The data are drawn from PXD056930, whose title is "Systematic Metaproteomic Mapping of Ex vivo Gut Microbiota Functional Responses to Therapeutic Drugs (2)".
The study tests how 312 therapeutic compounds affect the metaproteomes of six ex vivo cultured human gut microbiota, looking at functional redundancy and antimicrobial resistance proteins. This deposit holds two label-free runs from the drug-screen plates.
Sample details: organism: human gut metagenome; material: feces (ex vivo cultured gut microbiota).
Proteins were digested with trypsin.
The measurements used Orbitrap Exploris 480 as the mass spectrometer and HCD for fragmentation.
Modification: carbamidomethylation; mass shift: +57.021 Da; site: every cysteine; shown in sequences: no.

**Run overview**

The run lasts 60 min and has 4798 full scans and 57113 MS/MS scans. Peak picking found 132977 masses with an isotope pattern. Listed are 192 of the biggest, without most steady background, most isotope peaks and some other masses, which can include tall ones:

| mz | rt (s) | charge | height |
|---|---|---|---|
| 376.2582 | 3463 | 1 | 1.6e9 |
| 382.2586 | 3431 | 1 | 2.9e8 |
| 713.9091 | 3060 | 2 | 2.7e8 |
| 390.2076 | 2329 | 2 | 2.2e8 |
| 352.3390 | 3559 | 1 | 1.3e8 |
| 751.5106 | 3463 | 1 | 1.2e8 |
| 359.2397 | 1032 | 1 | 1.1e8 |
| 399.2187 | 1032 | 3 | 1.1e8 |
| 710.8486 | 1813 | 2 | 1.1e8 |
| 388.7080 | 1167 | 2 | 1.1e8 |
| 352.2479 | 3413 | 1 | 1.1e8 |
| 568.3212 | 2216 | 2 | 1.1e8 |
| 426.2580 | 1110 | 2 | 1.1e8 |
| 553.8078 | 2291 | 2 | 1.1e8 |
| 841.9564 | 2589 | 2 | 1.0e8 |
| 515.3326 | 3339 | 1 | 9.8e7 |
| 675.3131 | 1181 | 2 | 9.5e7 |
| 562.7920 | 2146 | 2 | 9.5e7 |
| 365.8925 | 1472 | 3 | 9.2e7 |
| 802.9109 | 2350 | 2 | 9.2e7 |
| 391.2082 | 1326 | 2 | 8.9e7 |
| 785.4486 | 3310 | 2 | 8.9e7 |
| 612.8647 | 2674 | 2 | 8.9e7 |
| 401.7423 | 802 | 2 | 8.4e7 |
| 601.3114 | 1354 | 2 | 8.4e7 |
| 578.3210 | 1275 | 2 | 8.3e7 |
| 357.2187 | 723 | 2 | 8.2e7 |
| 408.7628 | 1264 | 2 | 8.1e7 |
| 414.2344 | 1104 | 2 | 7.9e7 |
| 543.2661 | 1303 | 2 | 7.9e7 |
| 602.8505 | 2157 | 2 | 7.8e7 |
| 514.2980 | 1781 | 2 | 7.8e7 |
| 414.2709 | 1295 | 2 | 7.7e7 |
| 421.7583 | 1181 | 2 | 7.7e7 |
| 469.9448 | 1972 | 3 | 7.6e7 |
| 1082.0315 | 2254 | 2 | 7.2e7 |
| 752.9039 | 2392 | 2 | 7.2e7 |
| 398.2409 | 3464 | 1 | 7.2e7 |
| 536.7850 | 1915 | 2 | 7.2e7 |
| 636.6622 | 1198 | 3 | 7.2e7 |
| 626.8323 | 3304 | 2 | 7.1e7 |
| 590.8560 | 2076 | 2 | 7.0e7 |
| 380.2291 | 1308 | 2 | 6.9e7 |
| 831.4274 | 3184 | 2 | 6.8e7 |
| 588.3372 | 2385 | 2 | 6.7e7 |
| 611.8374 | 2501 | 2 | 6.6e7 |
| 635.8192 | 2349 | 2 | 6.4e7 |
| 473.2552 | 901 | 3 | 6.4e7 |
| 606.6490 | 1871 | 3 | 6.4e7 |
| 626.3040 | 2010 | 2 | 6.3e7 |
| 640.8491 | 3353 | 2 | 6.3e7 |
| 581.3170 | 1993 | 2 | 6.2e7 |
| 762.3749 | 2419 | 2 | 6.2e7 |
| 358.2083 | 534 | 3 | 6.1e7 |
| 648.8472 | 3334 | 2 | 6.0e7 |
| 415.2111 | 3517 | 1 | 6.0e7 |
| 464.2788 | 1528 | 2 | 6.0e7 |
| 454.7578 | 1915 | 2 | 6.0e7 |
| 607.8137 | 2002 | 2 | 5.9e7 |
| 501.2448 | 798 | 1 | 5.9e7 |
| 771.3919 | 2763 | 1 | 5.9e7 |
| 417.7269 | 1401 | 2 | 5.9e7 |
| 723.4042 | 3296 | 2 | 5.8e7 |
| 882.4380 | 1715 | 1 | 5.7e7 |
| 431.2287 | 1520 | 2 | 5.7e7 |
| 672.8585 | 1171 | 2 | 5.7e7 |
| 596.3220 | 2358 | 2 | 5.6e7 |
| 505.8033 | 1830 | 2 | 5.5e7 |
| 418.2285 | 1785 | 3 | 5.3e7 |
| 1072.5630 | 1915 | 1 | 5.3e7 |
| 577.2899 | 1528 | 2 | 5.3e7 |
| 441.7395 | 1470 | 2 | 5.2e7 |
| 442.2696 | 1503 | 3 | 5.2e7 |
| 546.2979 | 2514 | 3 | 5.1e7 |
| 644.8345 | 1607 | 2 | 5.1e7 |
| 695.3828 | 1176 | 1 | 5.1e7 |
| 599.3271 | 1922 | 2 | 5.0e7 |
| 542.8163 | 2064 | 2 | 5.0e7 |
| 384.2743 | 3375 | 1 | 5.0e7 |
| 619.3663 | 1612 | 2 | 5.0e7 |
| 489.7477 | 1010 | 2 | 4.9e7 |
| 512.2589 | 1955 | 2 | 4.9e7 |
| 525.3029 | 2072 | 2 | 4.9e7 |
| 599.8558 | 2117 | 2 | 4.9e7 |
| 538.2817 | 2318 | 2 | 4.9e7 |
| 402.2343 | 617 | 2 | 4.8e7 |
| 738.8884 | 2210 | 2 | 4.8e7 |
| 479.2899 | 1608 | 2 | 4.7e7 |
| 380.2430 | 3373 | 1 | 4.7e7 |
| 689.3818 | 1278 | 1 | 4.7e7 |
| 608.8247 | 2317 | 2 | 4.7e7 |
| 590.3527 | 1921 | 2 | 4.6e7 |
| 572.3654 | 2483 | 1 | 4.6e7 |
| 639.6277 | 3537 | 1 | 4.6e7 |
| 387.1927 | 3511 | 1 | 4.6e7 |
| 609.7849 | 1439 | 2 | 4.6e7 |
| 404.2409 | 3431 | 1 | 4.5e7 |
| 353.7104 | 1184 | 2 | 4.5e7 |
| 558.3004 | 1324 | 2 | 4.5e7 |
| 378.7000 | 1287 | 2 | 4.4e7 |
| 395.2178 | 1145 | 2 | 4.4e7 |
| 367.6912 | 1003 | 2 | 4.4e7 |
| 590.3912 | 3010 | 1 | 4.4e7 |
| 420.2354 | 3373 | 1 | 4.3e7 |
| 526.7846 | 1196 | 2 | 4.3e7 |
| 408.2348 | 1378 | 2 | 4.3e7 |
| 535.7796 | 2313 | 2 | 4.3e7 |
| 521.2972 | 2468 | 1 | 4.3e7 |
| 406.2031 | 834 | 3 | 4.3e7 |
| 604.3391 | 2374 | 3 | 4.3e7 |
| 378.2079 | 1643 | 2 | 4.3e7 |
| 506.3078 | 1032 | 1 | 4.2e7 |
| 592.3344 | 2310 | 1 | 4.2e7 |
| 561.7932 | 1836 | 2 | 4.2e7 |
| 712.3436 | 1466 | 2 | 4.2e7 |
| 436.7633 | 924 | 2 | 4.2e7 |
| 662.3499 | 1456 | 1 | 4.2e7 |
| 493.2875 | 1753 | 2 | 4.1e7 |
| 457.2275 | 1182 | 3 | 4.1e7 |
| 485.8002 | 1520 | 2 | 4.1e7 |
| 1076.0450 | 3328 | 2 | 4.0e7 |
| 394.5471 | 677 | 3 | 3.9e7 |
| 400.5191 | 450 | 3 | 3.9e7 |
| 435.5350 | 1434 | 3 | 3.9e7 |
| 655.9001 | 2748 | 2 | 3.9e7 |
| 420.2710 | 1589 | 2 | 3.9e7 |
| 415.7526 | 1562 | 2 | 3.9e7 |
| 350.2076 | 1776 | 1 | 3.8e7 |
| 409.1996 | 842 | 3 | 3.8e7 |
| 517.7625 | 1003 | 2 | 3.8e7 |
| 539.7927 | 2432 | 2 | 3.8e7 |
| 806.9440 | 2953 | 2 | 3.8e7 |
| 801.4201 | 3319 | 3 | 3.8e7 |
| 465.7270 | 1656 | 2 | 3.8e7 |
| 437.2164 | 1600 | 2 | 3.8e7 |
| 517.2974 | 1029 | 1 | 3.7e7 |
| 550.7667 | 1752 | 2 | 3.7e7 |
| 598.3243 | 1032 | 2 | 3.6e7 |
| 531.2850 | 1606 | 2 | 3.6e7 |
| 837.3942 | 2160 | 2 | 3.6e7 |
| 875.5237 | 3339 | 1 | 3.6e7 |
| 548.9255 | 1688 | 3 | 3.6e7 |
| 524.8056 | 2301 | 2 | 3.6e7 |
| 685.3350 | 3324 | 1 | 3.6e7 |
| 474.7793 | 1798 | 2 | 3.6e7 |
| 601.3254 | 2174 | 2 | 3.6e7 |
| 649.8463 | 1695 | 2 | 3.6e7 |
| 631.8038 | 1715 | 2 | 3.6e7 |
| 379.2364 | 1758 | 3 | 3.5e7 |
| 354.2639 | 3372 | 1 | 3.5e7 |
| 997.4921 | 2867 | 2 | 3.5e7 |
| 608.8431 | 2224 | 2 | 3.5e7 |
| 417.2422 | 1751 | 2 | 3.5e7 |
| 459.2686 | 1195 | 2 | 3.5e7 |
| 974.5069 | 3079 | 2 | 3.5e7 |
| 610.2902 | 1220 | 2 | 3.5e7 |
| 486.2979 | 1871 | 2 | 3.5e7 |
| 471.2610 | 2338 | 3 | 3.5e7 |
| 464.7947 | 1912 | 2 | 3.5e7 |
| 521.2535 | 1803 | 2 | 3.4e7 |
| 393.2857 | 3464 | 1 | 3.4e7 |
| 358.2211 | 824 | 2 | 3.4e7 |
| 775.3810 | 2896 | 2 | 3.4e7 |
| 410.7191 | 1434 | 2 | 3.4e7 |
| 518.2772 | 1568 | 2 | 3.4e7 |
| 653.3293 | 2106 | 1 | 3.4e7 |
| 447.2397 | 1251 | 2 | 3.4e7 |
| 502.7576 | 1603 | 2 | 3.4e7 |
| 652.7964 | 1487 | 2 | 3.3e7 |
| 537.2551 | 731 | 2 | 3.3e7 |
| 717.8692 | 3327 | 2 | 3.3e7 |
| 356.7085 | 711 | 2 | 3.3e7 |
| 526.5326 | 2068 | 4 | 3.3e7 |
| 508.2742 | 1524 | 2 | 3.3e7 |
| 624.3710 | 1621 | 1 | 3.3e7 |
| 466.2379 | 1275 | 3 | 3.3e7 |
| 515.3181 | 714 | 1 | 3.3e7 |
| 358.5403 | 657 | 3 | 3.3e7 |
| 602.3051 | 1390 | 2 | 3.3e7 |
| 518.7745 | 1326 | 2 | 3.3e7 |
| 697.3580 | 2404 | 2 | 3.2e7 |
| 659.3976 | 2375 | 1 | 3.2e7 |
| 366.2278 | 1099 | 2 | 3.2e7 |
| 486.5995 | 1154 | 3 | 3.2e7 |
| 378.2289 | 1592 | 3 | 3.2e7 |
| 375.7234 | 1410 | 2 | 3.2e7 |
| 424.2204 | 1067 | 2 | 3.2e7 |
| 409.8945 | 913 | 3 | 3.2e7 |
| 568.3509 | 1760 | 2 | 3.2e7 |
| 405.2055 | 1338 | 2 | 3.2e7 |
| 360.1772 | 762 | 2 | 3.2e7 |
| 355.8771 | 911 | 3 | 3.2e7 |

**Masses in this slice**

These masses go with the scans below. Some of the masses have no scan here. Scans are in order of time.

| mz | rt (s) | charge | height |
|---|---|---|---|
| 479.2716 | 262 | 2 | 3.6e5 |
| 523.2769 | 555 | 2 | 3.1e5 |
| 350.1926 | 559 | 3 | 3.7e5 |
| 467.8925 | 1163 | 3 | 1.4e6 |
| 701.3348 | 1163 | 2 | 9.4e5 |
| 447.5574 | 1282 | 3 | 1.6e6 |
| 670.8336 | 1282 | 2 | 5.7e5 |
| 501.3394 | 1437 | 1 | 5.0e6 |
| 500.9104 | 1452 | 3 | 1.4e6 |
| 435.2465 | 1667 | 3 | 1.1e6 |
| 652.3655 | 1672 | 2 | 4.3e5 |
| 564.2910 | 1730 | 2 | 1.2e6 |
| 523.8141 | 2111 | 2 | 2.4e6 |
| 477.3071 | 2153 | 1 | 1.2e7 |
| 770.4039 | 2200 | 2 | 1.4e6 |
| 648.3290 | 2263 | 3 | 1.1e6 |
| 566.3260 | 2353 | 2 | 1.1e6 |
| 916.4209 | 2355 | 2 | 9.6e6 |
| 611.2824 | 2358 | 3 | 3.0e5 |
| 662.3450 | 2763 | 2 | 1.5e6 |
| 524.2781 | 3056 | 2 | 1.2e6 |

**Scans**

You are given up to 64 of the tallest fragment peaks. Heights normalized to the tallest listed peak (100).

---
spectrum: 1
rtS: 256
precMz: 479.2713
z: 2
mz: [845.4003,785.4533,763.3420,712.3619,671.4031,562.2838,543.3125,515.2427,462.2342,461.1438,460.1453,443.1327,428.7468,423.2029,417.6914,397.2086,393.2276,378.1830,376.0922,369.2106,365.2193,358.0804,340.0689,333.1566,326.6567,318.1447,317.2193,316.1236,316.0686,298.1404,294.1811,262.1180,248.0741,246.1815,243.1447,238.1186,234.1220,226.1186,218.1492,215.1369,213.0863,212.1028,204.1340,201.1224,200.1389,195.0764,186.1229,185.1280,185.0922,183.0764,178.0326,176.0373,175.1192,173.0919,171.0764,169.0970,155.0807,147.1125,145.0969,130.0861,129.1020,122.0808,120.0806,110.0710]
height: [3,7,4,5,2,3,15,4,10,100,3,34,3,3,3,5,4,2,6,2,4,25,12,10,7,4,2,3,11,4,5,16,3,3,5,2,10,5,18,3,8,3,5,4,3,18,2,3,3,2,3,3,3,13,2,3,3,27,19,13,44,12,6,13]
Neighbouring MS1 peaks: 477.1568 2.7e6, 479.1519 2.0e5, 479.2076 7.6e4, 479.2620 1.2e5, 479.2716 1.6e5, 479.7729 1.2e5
Possible peptides:
1) TANKPEAVK 0.99
Fragment assignments: 129.1020 -> y1-H2O, 130.0861 -> y1-NH3, 145.0969 -> a2, 147.1125 -> y1, 155.0807 -> b2-H2O, 173.0919 -> b2, 246.1815 -> y2, 298.1404 -> int(PEA), 317.2193 -> y3, 393.2276 -> y7++, 397.2086 -> b8-H2O++, 428.7468 -> y8++, 543.3125 -> y5, 671.4031 -> y6, 712.3619 -> b7, 785.4533 -> y7

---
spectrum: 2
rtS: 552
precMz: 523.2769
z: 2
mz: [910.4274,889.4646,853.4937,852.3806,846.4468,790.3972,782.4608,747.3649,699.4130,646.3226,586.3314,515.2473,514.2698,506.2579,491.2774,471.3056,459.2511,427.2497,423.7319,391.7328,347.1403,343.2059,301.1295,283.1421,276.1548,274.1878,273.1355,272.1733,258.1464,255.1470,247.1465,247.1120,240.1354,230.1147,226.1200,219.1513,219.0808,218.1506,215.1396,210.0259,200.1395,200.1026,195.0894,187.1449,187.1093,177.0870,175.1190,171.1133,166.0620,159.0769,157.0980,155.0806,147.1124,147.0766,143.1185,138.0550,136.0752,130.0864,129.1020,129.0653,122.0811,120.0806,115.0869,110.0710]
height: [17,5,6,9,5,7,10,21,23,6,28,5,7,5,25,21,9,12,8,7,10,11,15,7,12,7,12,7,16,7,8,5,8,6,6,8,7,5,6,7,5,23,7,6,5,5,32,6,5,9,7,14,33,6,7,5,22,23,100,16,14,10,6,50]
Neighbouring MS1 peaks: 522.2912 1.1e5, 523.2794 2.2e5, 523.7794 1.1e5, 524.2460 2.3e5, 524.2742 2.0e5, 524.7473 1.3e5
Possible peptides:
1) GAAM(ox)IDKAPR 0.99
Fragment assignments: 129.0653 -> b2, 175.1190 -> y1, 200.1026 -> b3, 255.1470 -> y2-NH3, 272.1733 -> y2, 283.1421 -> b4-CH4SO, 343.2059 -> y3, 347.1403 -> b4, 391.7328 -> y7-CH4SO++, 423.7319 -> y7++, 427.2497 -> y8-CH4SO++, 459.2511 -> y8++, 471.3056 -> y4, 491.2774 -> p-CH4SO++, 514.2698 -> p-H2O++, 586.3314 -> y5, 699.4130 -> y6, 846.4468 -> y7, 853.4937 -> y8-CH4SO

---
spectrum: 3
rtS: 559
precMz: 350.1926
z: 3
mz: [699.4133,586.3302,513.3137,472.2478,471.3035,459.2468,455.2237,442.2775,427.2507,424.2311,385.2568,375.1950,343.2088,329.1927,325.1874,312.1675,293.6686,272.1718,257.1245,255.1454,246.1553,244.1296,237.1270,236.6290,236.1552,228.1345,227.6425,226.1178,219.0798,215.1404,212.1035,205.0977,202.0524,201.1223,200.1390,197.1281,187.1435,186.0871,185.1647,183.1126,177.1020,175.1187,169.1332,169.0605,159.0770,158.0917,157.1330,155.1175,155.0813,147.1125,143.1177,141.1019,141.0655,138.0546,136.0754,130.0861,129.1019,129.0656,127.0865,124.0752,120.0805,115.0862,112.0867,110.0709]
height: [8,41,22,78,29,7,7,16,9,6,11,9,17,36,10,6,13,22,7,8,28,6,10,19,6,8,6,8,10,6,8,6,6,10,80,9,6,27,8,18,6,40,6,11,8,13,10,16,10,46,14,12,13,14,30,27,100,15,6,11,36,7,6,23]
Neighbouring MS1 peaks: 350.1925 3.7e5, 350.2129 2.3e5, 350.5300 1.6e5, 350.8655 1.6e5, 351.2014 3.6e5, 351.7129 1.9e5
Possible peptides:
1) GAAM(ox)IDKAPR as its M+3 isotope 0.99
Fragment assignments: 112.0867 -> immonium R-NH3, 129.0656 -> b2, 158.0917 -> y1-NH3, 175.1187 -> y1, 227.6425 -> y4-NH3++, 236.1552 -> y4++, 255.1454 -> y2-NH3, 272.1718 -> y2, 293.6686 -> y5++, 343.2088 -> y3, 427.2507 -> y8-CH4SO++, 459.2468 -> y8++, 471.3035 -> y4, 586.3302 -> y5, 699.4133 -> y6

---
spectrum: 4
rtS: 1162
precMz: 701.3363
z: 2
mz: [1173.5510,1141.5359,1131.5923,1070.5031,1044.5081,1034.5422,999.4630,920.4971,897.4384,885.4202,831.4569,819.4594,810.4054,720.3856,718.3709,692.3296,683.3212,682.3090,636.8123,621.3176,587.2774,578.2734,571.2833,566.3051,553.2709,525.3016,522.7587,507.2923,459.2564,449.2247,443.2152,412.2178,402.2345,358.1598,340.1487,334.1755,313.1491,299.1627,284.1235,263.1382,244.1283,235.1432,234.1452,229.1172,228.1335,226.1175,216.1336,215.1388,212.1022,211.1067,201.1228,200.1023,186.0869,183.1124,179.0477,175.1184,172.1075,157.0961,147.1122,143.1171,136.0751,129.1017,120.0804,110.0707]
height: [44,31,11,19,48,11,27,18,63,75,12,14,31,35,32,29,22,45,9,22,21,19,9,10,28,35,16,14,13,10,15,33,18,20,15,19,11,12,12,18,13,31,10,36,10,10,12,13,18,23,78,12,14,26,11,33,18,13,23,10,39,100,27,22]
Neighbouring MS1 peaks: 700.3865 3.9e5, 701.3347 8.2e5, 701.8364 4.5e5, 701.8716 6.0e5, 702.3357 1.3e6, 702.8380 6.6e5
Possible peptides:
1) EVEFSKETYNR 0.99
Fragment assignments: 120.0804 -> immonium F, 136.0751 -> immonium Y, 175.1184 -> y1, 201.1228 -> a2, 211.1067 -> b2-H2O, 216.1336 -> int(SK), 229.1172 -> b2, 340.1487 -> b3-H2O, 358.1598 -> b3, 449.2247 -> y7++, 522.7587 -> y8++, 553.2709 -> y4, 578.2734 -> y9-H2O++, 587.2774 -> y9++, 636.8123 -> y10++, 682.3090 -> y5, 692.3296 -> p-H2O++, 810.4054 -> y6, 897.4384 -> y7, 1044.5081 -> y8, 1173.5510 -> y9
Likely interfering peptide: GASQNIIPSSTGAAK, charge 2, m/z 701.37; its peaks: 147.1122 -> y1, 571.2833 -> b6, 621.3176 -> y7, 718.3709 -> y8, 831.4569 -> y9

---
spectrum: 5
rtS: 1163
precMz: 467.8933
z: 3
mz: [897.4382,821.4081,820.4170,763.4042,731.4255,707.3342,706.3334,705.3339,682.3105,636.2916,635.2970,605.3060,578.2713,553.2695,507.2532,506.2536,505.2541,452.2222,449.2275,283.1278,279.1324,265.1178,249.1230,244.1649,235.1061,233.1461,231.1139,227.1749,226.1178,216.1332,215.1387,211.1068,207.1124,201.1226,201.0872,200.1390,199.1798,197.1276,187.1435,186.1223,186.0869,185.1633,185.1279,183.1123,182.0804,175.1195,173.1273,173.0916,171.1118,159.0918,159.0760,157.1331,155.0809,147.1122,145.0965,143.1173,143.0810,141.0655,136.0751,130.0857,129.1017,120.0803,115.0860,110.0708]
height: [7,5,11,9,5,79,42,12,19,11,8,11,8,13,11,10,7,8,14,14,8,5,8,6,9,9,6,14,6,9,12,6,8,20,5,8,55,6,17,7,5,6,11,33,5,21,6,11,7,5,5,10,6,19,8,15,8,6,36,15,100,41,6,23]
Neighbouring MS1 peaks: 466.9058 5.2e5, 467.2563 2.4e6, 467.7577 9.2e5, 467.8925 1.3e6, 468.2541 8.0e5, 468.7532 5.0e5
The same neutral mass as scan 4, at another charge and at about the same time. Shared peaks include scan 4's y1, y4, y5, y7 and y7++.
Possible peptides:
1) EVEFSKETYNR 0.99
Fragment assignments: 120.0803 -> immonium F, 136.0751 -> immonium Y, 175.1195 -> y1, 201.1226 -> a2, 211.1068 -> b2-H2O, 449.2275 -> y7++, 452.2222 -> y3, 553.2695 -> y4, 578.2713 -> y9-H2O++, 682.3105 -> y5, 897.4382 -> y7

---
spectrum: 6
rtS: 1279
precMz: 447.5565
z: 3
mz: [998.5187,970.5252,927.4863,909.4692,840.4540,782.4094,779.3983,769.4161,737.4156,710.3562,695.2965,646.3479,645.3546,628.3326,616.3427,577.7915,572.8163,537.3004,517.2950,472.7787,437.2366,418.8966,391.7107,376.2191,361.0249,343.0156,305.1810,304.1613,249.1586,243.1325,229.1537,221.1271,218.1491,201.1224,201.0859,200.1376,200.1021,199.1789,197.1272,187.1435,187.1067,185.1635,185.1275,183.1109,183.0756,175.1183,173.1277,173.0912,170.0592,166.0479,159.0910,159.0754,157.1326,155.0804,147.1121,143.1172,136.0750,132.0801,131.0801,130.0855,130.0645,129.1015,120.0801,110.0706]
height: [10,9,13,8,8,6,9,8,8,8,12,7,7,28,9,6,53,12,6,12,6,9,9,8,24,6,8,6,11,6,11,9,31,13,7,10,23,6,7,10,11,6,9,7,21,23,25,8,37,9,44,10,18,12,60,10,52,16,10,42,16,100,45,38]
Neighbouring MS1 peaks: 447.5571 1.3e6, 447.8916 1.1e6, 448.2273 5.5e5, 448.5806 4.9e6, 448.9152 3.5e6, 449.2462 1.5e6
Possible peptides:
1) WSDGLHQAVEAK 0.95
Fragment assignments: 110.0706 -> immonium H, 129.1015 -> y1-H2O, 130.0855 -> y1-NH3, 147.1121 -> y1, 159.0910 -> immonium W, 200.1376 -> y2-H2O, 201.1224 -> y2-NH3, 218.1491 -> y2, 391.7107 -> y7++, 517.2950 -> y5, 577.7915 -> y11++, 628.3326 -> y6-NH3, 645.3546 -> y6, 782.4094 -> y7

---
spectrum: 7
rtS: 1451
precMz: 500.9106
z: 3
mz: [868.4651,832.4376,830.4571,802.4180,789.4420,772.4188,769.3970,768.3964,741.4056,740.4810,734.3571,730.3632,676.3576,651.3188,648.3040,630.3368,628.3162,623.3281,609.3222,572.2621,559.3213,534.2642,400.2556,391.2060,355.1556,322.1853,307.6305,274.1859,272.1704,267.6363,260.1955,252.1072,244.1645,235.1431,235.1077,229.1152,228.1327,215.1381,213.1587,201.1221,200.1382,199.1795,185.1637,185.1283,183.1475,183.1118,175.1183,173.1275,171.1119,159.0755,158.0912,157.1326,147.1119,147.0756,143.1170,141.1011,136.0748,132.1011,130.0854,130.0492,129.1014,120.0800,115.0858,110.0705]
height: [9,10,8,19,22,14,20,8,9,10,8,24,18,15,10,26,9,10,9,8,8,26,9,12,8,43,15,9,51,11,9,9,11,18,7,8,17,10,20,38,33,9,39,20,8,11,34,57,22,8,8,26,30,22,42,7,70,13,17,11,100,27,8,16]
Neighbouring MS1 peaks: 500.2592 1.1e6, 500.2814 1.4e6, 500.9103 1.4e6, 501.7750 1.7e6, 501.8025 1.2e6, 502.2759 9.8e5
Possible peptides:
1) YRAPYTTNPDFR 0.99
Fragment assignments: 120.0800 -> immonium F, 136.0748 -> immonium Y, 158.0912 -> y1-NH3, 175.1183 -> y1, 267.6363 -> y4++, 322.1853 -> y2, 391.2060 -> b3, 534.2642 -> y4, 623.3281 -> a5, 648.3040 -> y5, 651.3188 -> b5, 734.3571 -> b6-H2O

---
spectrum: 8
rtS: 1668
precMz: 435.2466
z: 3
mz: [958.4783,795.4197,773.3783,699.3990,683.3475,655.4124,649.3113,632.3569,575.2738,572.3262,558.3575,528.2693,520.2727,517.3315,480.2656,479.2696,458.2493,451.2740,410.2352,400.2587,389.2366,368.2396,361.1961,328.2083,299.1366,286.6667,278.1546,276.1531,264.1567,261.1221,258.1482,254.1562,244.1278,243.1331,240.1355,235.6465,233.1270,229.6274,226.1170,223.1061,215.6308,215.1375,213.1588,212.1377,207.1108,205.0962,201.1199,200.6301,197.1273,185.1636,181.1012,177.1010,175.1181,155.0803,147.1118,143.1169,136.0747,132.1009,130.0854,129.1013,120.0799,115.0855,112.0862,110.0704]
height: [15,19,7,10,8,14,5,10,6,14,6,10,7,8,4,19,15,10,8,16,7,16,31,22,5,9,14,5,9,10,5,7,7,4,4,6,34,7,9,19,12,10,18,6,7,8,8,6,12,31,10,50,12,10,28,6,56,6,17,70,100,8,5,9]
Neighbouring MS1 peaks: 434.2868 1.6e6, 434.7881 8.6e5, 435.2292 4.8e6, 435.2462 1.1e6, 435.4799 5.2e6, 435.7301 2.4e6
Possible peptides:
1) ELAYKGEIPGVK 0.90
Fragment assignments: 129.1013 -> y1-H2O, 130.0854 -> y1-NH3, 136.0747 -> immonium Y, 147.1118 -> y1, 200.6301 -> y4++, 215.1375 -> a2, 243.1331 -> b2, 699.3990 -> y7, 773.3783 -> b7-H2O

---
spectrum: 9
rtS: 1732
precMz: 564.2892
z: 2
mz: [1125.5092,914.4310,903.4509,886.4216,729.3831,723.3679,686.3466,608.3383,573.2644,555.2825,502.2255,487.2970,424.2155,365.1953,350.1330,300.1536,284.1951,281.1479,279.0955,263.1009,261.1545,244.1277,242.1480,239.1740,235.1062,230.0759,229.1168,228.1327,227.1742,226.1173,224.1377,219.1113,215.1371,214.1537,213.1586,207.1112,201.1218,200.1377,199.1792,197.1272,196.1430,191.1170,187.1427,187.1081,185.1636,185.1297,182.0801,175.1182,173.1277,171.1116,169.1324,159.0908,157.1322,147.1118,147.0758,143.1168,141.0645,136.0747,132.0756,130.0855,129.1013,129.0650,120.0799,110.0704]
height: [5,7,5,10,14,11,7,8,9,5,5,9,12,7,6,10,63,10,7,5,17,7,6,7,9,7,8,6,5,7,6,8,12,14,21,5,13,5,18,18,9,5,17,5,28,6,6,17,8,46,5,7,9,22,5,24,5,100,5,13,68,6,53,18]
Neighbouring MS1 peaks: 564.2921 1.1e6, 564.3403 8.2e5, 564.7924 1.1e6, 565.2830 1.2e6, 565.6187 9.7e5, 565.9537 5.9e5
Possible peptides:
1) QLYDALYNK 0.99
Fragment assignments: 129.1013 -> y1-H2O, 130.0855 -> y1-NH3, 136.0747 -> immonium Y, 147.1118 -> y1, 214.1537 -> a2, 224.1377 -> b2-H2O, 242.1480 -> b2, 244.1277 -> y2-NH3, 261.1545 -> y2, 300.1536 -> int(DAL), 350.1330 -> int(YDA), 424.2155 -> y3, 502.2255 -> b4-H2O, 555.2825 -> p-H2O++, 573.2644 -> b5-H2O, 608.3383 -> y5, 686.3466 -> b6-H2O, 723.3679 -> y6, 886.4216 -> y7

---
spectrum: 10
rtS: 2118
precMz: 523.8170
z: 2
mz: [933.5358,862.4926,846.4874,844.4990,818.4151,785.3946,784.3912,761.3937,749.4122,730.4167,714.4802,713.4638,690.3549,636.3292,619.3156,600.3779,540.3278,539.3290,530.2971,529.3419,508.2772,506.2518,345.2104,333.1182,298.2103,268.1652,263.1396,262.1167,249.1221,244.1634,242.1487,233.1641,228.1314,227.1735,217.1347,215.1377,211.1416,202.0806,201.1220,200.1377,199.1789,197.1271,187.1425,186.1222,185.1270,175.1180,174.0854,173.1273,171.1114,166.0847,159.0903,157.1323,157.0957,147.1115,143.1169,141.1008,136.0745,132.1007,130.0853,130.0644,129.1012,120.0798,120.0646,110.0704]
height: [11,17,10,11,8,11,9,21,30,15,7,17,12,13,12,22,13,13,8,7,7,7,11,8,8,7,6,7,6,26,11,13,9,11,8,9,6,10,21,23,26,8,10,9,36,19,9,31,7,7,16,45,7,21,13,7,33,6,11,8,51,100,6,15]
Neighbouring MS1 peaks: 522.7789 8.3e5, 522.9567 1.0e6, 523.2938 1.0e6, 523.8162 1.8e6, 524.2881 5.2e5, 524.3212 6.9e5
Possible peptides:
1) LAILQYTPK 0.99
Fragment assignments: 129.1012 -> y1-H2O, 130.0853 -> y1-NH3, 136.0745 -> immonium Y, 147.1115 -> y1, 157.1323 -> a2, 185.1270 -> b2, 244.1634 -> y2, 298.2103 -> b3, 345.2104 -> y3, 508.2772 -> y4, 636.3292 -> y5, 749.4122 -> y6, 862.4926 -> y7, 933.5358 -> y8

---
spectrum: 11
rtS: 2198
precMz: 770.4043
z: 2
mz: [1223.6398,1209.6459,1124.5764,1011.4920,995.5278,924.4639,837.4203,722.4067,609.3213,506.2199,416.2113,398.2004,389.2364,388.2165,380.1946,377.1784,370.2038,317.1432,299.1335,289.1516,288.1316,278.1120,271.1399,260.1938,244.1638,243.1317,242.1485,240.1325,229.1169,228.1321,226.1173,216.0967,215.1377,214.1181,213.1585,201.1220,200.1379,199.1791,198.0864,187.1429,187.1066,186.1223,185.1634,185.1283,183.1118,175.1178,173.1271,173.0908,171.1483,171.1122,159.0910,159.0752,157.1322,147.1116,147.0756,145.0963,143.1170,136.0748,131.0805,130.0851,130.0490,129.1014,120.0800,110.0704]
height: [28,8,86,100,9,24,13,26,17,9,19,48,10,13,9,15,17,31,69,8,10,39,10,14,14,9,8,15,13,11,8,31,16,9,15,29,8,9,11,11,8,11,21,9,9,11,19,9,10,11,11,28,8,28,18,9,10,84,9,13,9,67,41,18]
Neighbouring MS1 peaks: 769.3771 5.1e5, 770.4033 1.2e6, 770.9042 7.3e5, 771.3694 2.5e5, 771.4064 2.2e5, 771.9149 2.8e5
Possible peptides:
1) TGGTVISSDLGYELK 0.90
Fragment assignments: 129.1014 -> y1-H2O, 130.0851 -> y1-NH3, 131.0805 -> a2, 136.0748 -> immonium Y, 143.1170 -> int(LG-CO), 147.1116 -> y1, 159.0752 -> b2, 171.1122 -> int(LG), 173.1271 -> int(TV-CO), 183.1118 -> int(TV-H2O), 185.1634 -> int(VI-CO), 198.0864 -> b3-H2O, 201.1220 -> int(TV), 213.1585 -> int(VI), 215.1377 -> int(EL-CO), 216.0967 -> b3, 229.1169 -> int(DL), 243.1317 -> int(EL), 260.1938 -> y2, 299.1335 -> b4-H2O, 317.1432 -> b4, 388.2165 -> a5, 389.2364 -> y3, 398.2004 -> b5-H2O, 416.2113 -> b5, 609.3213 -> y5, 722.4067 -> y6, 924.4639 -> y8, 1011.4920 -> y9, 1124.5764 -> y10, 1223.6398 -> y11

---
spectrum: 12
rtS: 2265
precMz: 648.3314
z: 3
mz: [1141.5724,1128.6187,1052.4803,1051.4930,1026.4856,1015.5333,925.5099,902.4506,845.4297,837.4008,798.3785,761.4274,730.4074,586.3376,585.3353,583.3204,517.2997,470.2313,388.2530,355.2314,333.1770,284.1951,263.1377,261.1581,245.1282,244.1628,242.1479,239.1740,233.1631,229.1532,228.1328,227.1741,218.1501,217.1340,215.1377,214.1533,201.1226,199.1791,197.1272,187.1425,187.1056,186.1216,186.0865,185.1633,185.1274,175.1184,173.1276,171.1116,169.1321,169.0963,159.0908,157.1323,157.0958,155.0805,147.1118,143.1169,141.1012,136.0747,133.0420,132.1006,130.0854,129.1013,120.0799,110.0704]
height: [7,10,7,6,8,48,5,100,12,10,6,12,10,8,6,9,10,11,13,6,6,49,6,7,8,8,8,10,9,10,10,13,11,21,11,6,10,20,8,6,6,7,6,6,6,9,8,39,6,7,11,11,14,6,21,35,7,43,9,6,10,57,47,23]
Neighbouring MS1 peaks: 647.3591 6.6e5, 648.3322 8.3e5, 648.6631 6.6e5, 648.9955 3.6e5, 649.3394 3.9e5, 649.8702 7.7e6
Possible peptides:
1) GVLPFCQDTGTAIIHGEK 0.90
Fragment assignments: 110.0704 -> immonium H, 120.0799 -> immonium F, 129.1013 -> a2, 130.0854 -> y1-NH3, 133.0420 -> immonium C(cam), 147.1118 -> y1, 157.0958 -> b2, 333.1770 -> y3, 470.2313 -> y4, 583.3204 -> y5, 837.4008 -> y15++, 925.5099 -> y9, 1141.5724 -> y11

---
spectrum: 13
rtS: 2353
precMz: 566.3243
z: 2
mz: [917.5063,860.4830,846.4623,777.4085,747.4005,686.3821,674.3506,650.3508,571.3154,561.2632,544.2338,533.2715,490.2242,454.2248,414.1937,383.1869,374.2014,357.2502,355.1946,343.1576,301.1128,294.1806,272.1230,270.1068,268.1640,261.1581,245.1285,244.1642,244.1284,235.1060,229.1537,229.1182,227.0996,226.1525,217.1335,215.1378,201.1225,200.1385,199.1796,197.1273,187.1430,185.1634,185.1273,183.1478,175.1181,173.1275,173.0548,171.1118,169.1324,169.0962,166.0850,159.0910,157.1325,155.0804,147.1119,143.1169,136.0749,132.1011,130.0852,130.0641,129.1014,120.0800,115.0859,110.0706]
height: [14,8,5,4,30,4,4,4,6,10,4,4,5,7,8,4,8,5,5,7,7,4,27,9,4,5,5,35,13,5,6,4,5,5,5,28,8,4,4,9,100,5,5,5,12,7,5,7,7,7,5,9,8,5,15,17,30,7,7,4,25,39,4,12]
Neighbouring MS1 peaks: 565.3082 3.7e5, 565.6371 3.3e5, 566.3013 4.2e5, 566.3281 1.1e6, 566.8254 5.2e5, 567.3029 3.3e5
Possible peptides:
1) TLANDIFIPK 0.99
Fragment assignments: 120.0800 -> immonium F, 129.1014 -> y1-H2O, 130.0852 -> y1-NH3, 147.1119 -> y1, 187.1430 -> a2, 197.1273 -> b2-H2O, 215.1378 -> b2, 226.1525 -> y2-H2O, 244.1642 -> y2, 268.1640 -> b3-H2O, 301.1128 -> int(AND), 343.1576 -> int(NDI), 357.2502 -> y3, 383.1869 -> b4-NH3, 414.1937 -> int(LAND), 490.2242 -> int(NDIF), 846.4623 -> y7, 917.5063 -> y8

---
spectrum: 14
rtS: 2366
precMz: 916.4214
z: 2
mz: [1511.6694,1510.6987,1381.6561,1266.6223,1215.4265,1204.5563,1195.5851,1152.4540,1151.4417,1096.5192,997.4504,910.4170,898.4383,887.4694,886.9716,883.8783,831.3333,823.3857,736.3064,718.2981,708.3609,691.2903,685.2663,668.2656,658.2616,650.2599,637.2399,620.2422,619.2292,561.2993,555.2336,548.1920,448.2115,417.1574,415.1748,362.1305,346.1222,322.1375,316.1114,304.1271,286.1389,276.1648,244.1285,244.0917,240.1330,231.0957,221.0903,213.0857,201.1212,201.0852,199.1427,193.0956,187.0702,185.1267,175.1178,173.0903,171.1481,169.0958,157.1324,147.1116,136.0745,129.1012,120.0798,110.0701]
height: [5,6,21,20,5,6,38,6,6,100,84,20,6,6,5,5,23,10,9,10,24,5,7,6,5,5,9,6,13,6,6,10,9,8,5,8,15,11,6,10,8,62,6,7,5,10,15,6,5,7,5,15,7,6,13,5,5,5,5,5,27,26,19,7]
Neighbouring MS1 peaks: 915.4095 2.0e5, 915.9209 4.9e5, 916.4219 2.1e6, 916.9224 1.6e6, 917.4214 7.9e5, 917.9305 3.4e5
Possible peptides:
1) GYTEDAVVSSDFLGDTR 0.99
Fragment assignments: 120.0798 -> immonium F, 136.0745 -> immonium Y, 171.1481 -> int(VV-CO), 175.1178 -> y1, 187.0702 -> int(DA), 193.0956 -> a2, 199.1427 -> int(VV), 213.0857 -> int(TE-H2O), 221.0903 -> b2, 231.0957 -> int(TE), 276.1648 -> y2, 286.1389 -> int(DAV), 304.1271 -> b3-H2O, 316.1114 -> int(EDA), 322.1375 -> b3, 346.1222 -> int(TED), 417.1574 -> int(TEDA), 448.2115 -> y4, 548.1920 -> b5-H2O, 561.2993 -> y5, 619.2292 -> b6-H2O, 637.2399 -> b6, 708.3609 -> y6, 718.2981 -> b7-H2O, 736.3064 -> b7, 823.3857 -> y7, 910.4170 -> y8, 997.4504 -> y9, 1096.5192 -> y10, 1195.5851 -> y11, 1266.6223 -> y12, 1381.6561 -> y13, 1510.6987 -> y14

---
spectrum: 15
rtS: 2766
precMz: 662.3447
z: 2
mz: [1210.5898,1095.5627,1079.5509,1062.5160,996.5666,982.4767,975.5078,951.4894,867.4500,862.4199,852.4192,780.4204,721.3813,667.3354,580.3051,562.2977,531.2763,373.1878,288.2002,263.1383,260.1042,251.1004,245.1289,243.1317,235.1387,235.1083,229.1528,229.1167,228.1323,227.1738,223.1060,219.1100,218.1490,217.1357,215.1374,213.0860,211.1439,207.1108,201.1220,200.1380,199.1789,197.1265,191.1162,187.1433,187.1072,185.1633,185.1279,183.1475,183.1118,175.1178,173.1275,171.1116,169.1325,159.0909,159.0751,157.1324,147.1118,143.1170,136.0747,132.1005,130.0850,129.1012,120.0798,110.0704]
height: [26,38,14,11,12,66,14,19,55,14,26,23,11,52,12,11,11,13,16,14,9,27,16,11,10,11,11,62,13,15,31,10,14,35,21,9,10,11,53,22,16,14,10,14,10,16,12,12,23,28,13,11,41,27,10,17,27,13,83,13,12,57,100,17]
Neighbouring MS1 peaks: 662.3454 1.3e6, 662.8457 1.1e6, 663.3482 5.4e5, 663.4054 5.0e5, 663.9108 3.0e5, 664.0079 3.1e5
Possible peptides:
1) LDLDSLSYELR 0.99
Fragment assignments: 136.0747 -> immonium Y, 175.1178 -> y1, 201.1220 -> a2, 229.1167 -> b2, 288.2002 -> y2, 562.2977 -> y4-H2O, 580.3051 -> y4, 667.3354 -> y5, 780.4204 -> y6, 867.4500 -> y7, 982.4767 -> y8, 1095.5627 -> y9, 1210.5898 -> y10

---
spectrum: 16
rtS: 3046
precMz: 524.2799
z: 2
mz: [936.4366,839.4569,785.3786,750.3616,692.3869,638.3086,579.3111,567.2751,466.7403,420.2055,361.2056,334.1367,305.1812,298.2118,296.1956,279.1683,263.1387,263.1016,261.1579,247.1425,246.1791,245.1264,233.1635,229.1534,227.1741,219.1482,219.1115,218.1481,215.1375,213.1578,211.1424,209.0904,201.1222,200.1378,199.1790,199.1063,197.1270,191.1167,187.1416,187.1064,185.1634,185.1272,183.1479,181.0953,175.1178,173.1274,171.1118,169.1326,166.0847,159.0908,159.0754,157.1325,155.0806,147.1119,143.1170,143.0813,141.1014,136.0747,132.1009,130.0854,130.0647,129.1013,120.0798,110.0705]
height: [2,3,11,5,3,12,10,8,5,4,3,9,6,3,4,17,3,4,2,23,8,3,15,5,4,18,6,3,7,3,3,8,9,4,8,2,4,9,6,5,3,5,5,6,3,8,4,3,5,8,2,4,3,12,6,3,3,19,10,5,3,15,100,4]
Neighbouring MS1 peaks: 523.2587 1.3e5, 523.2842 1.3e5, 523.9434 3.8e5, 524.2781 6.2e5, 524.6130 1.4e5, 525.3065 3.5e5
Possible peptides:
1) (pyro)-QPFIAFDVK 0.99
Fragment assignments: 120.0798 -> immonium F, 129.1013 -> y1-H2O, 130.0854 -> y1-NH3, 147.1119 -> y1, 181.0953 -> a2, 209.0904 -> b2, 229.1534 -> y2-NH3, 246.1791 -> y2, 334.1367 -> int(AFD), 361.2056 -> y3, 579.3111 -> y5, 692.3869 -> y6, 839.4569 -> y7

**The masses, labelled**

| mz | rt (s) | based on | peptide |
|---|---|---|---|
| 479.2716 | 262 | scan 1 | TANKPEAVK |
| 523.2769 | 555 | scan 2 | GAAM(ox)IDKAPR |
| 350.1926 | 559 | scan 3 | GAAM(ox)IDKAPR as its M+3 isotope |
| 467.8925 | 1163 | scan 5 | EVEFSKETYNR |
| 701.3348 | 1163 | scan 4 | EVEFSKETYNR |
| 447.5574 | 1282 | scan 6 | WSDGLHQAVEAK |
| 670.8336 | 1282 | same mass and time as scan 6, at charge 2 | WSDGLHQAVEAK |
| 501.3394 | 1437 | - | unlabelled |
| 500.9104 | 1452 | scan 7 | YRAPYTTNPDFR |
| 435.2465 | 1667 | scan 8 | ELAYKGEIPGVK |
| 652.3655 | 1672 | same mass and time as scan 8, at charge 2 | ELAYKGEIPGVK |
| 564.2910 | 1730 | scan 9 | QLYDALYNK |
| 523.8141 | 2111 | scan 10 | LAILQYTPK |
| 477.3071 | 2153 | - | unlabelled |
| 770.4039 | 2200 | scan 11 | TGGTVISSDLGYELK |
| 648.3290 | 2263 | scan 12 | GVLPFCQDTGTAIIHGEK |
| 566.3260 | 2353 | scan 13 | TLANDIFIPK |
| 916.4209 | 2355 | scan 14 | GYTEDAVVSSDFLGDTR |
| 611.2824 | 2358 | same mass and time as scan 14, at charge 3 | GYTEDAVVSSDFLGDTR |
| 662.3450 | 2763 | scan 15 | LDLDSLSYELR |
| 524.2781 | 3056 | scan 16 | (pyro)-QPFIAFDVK |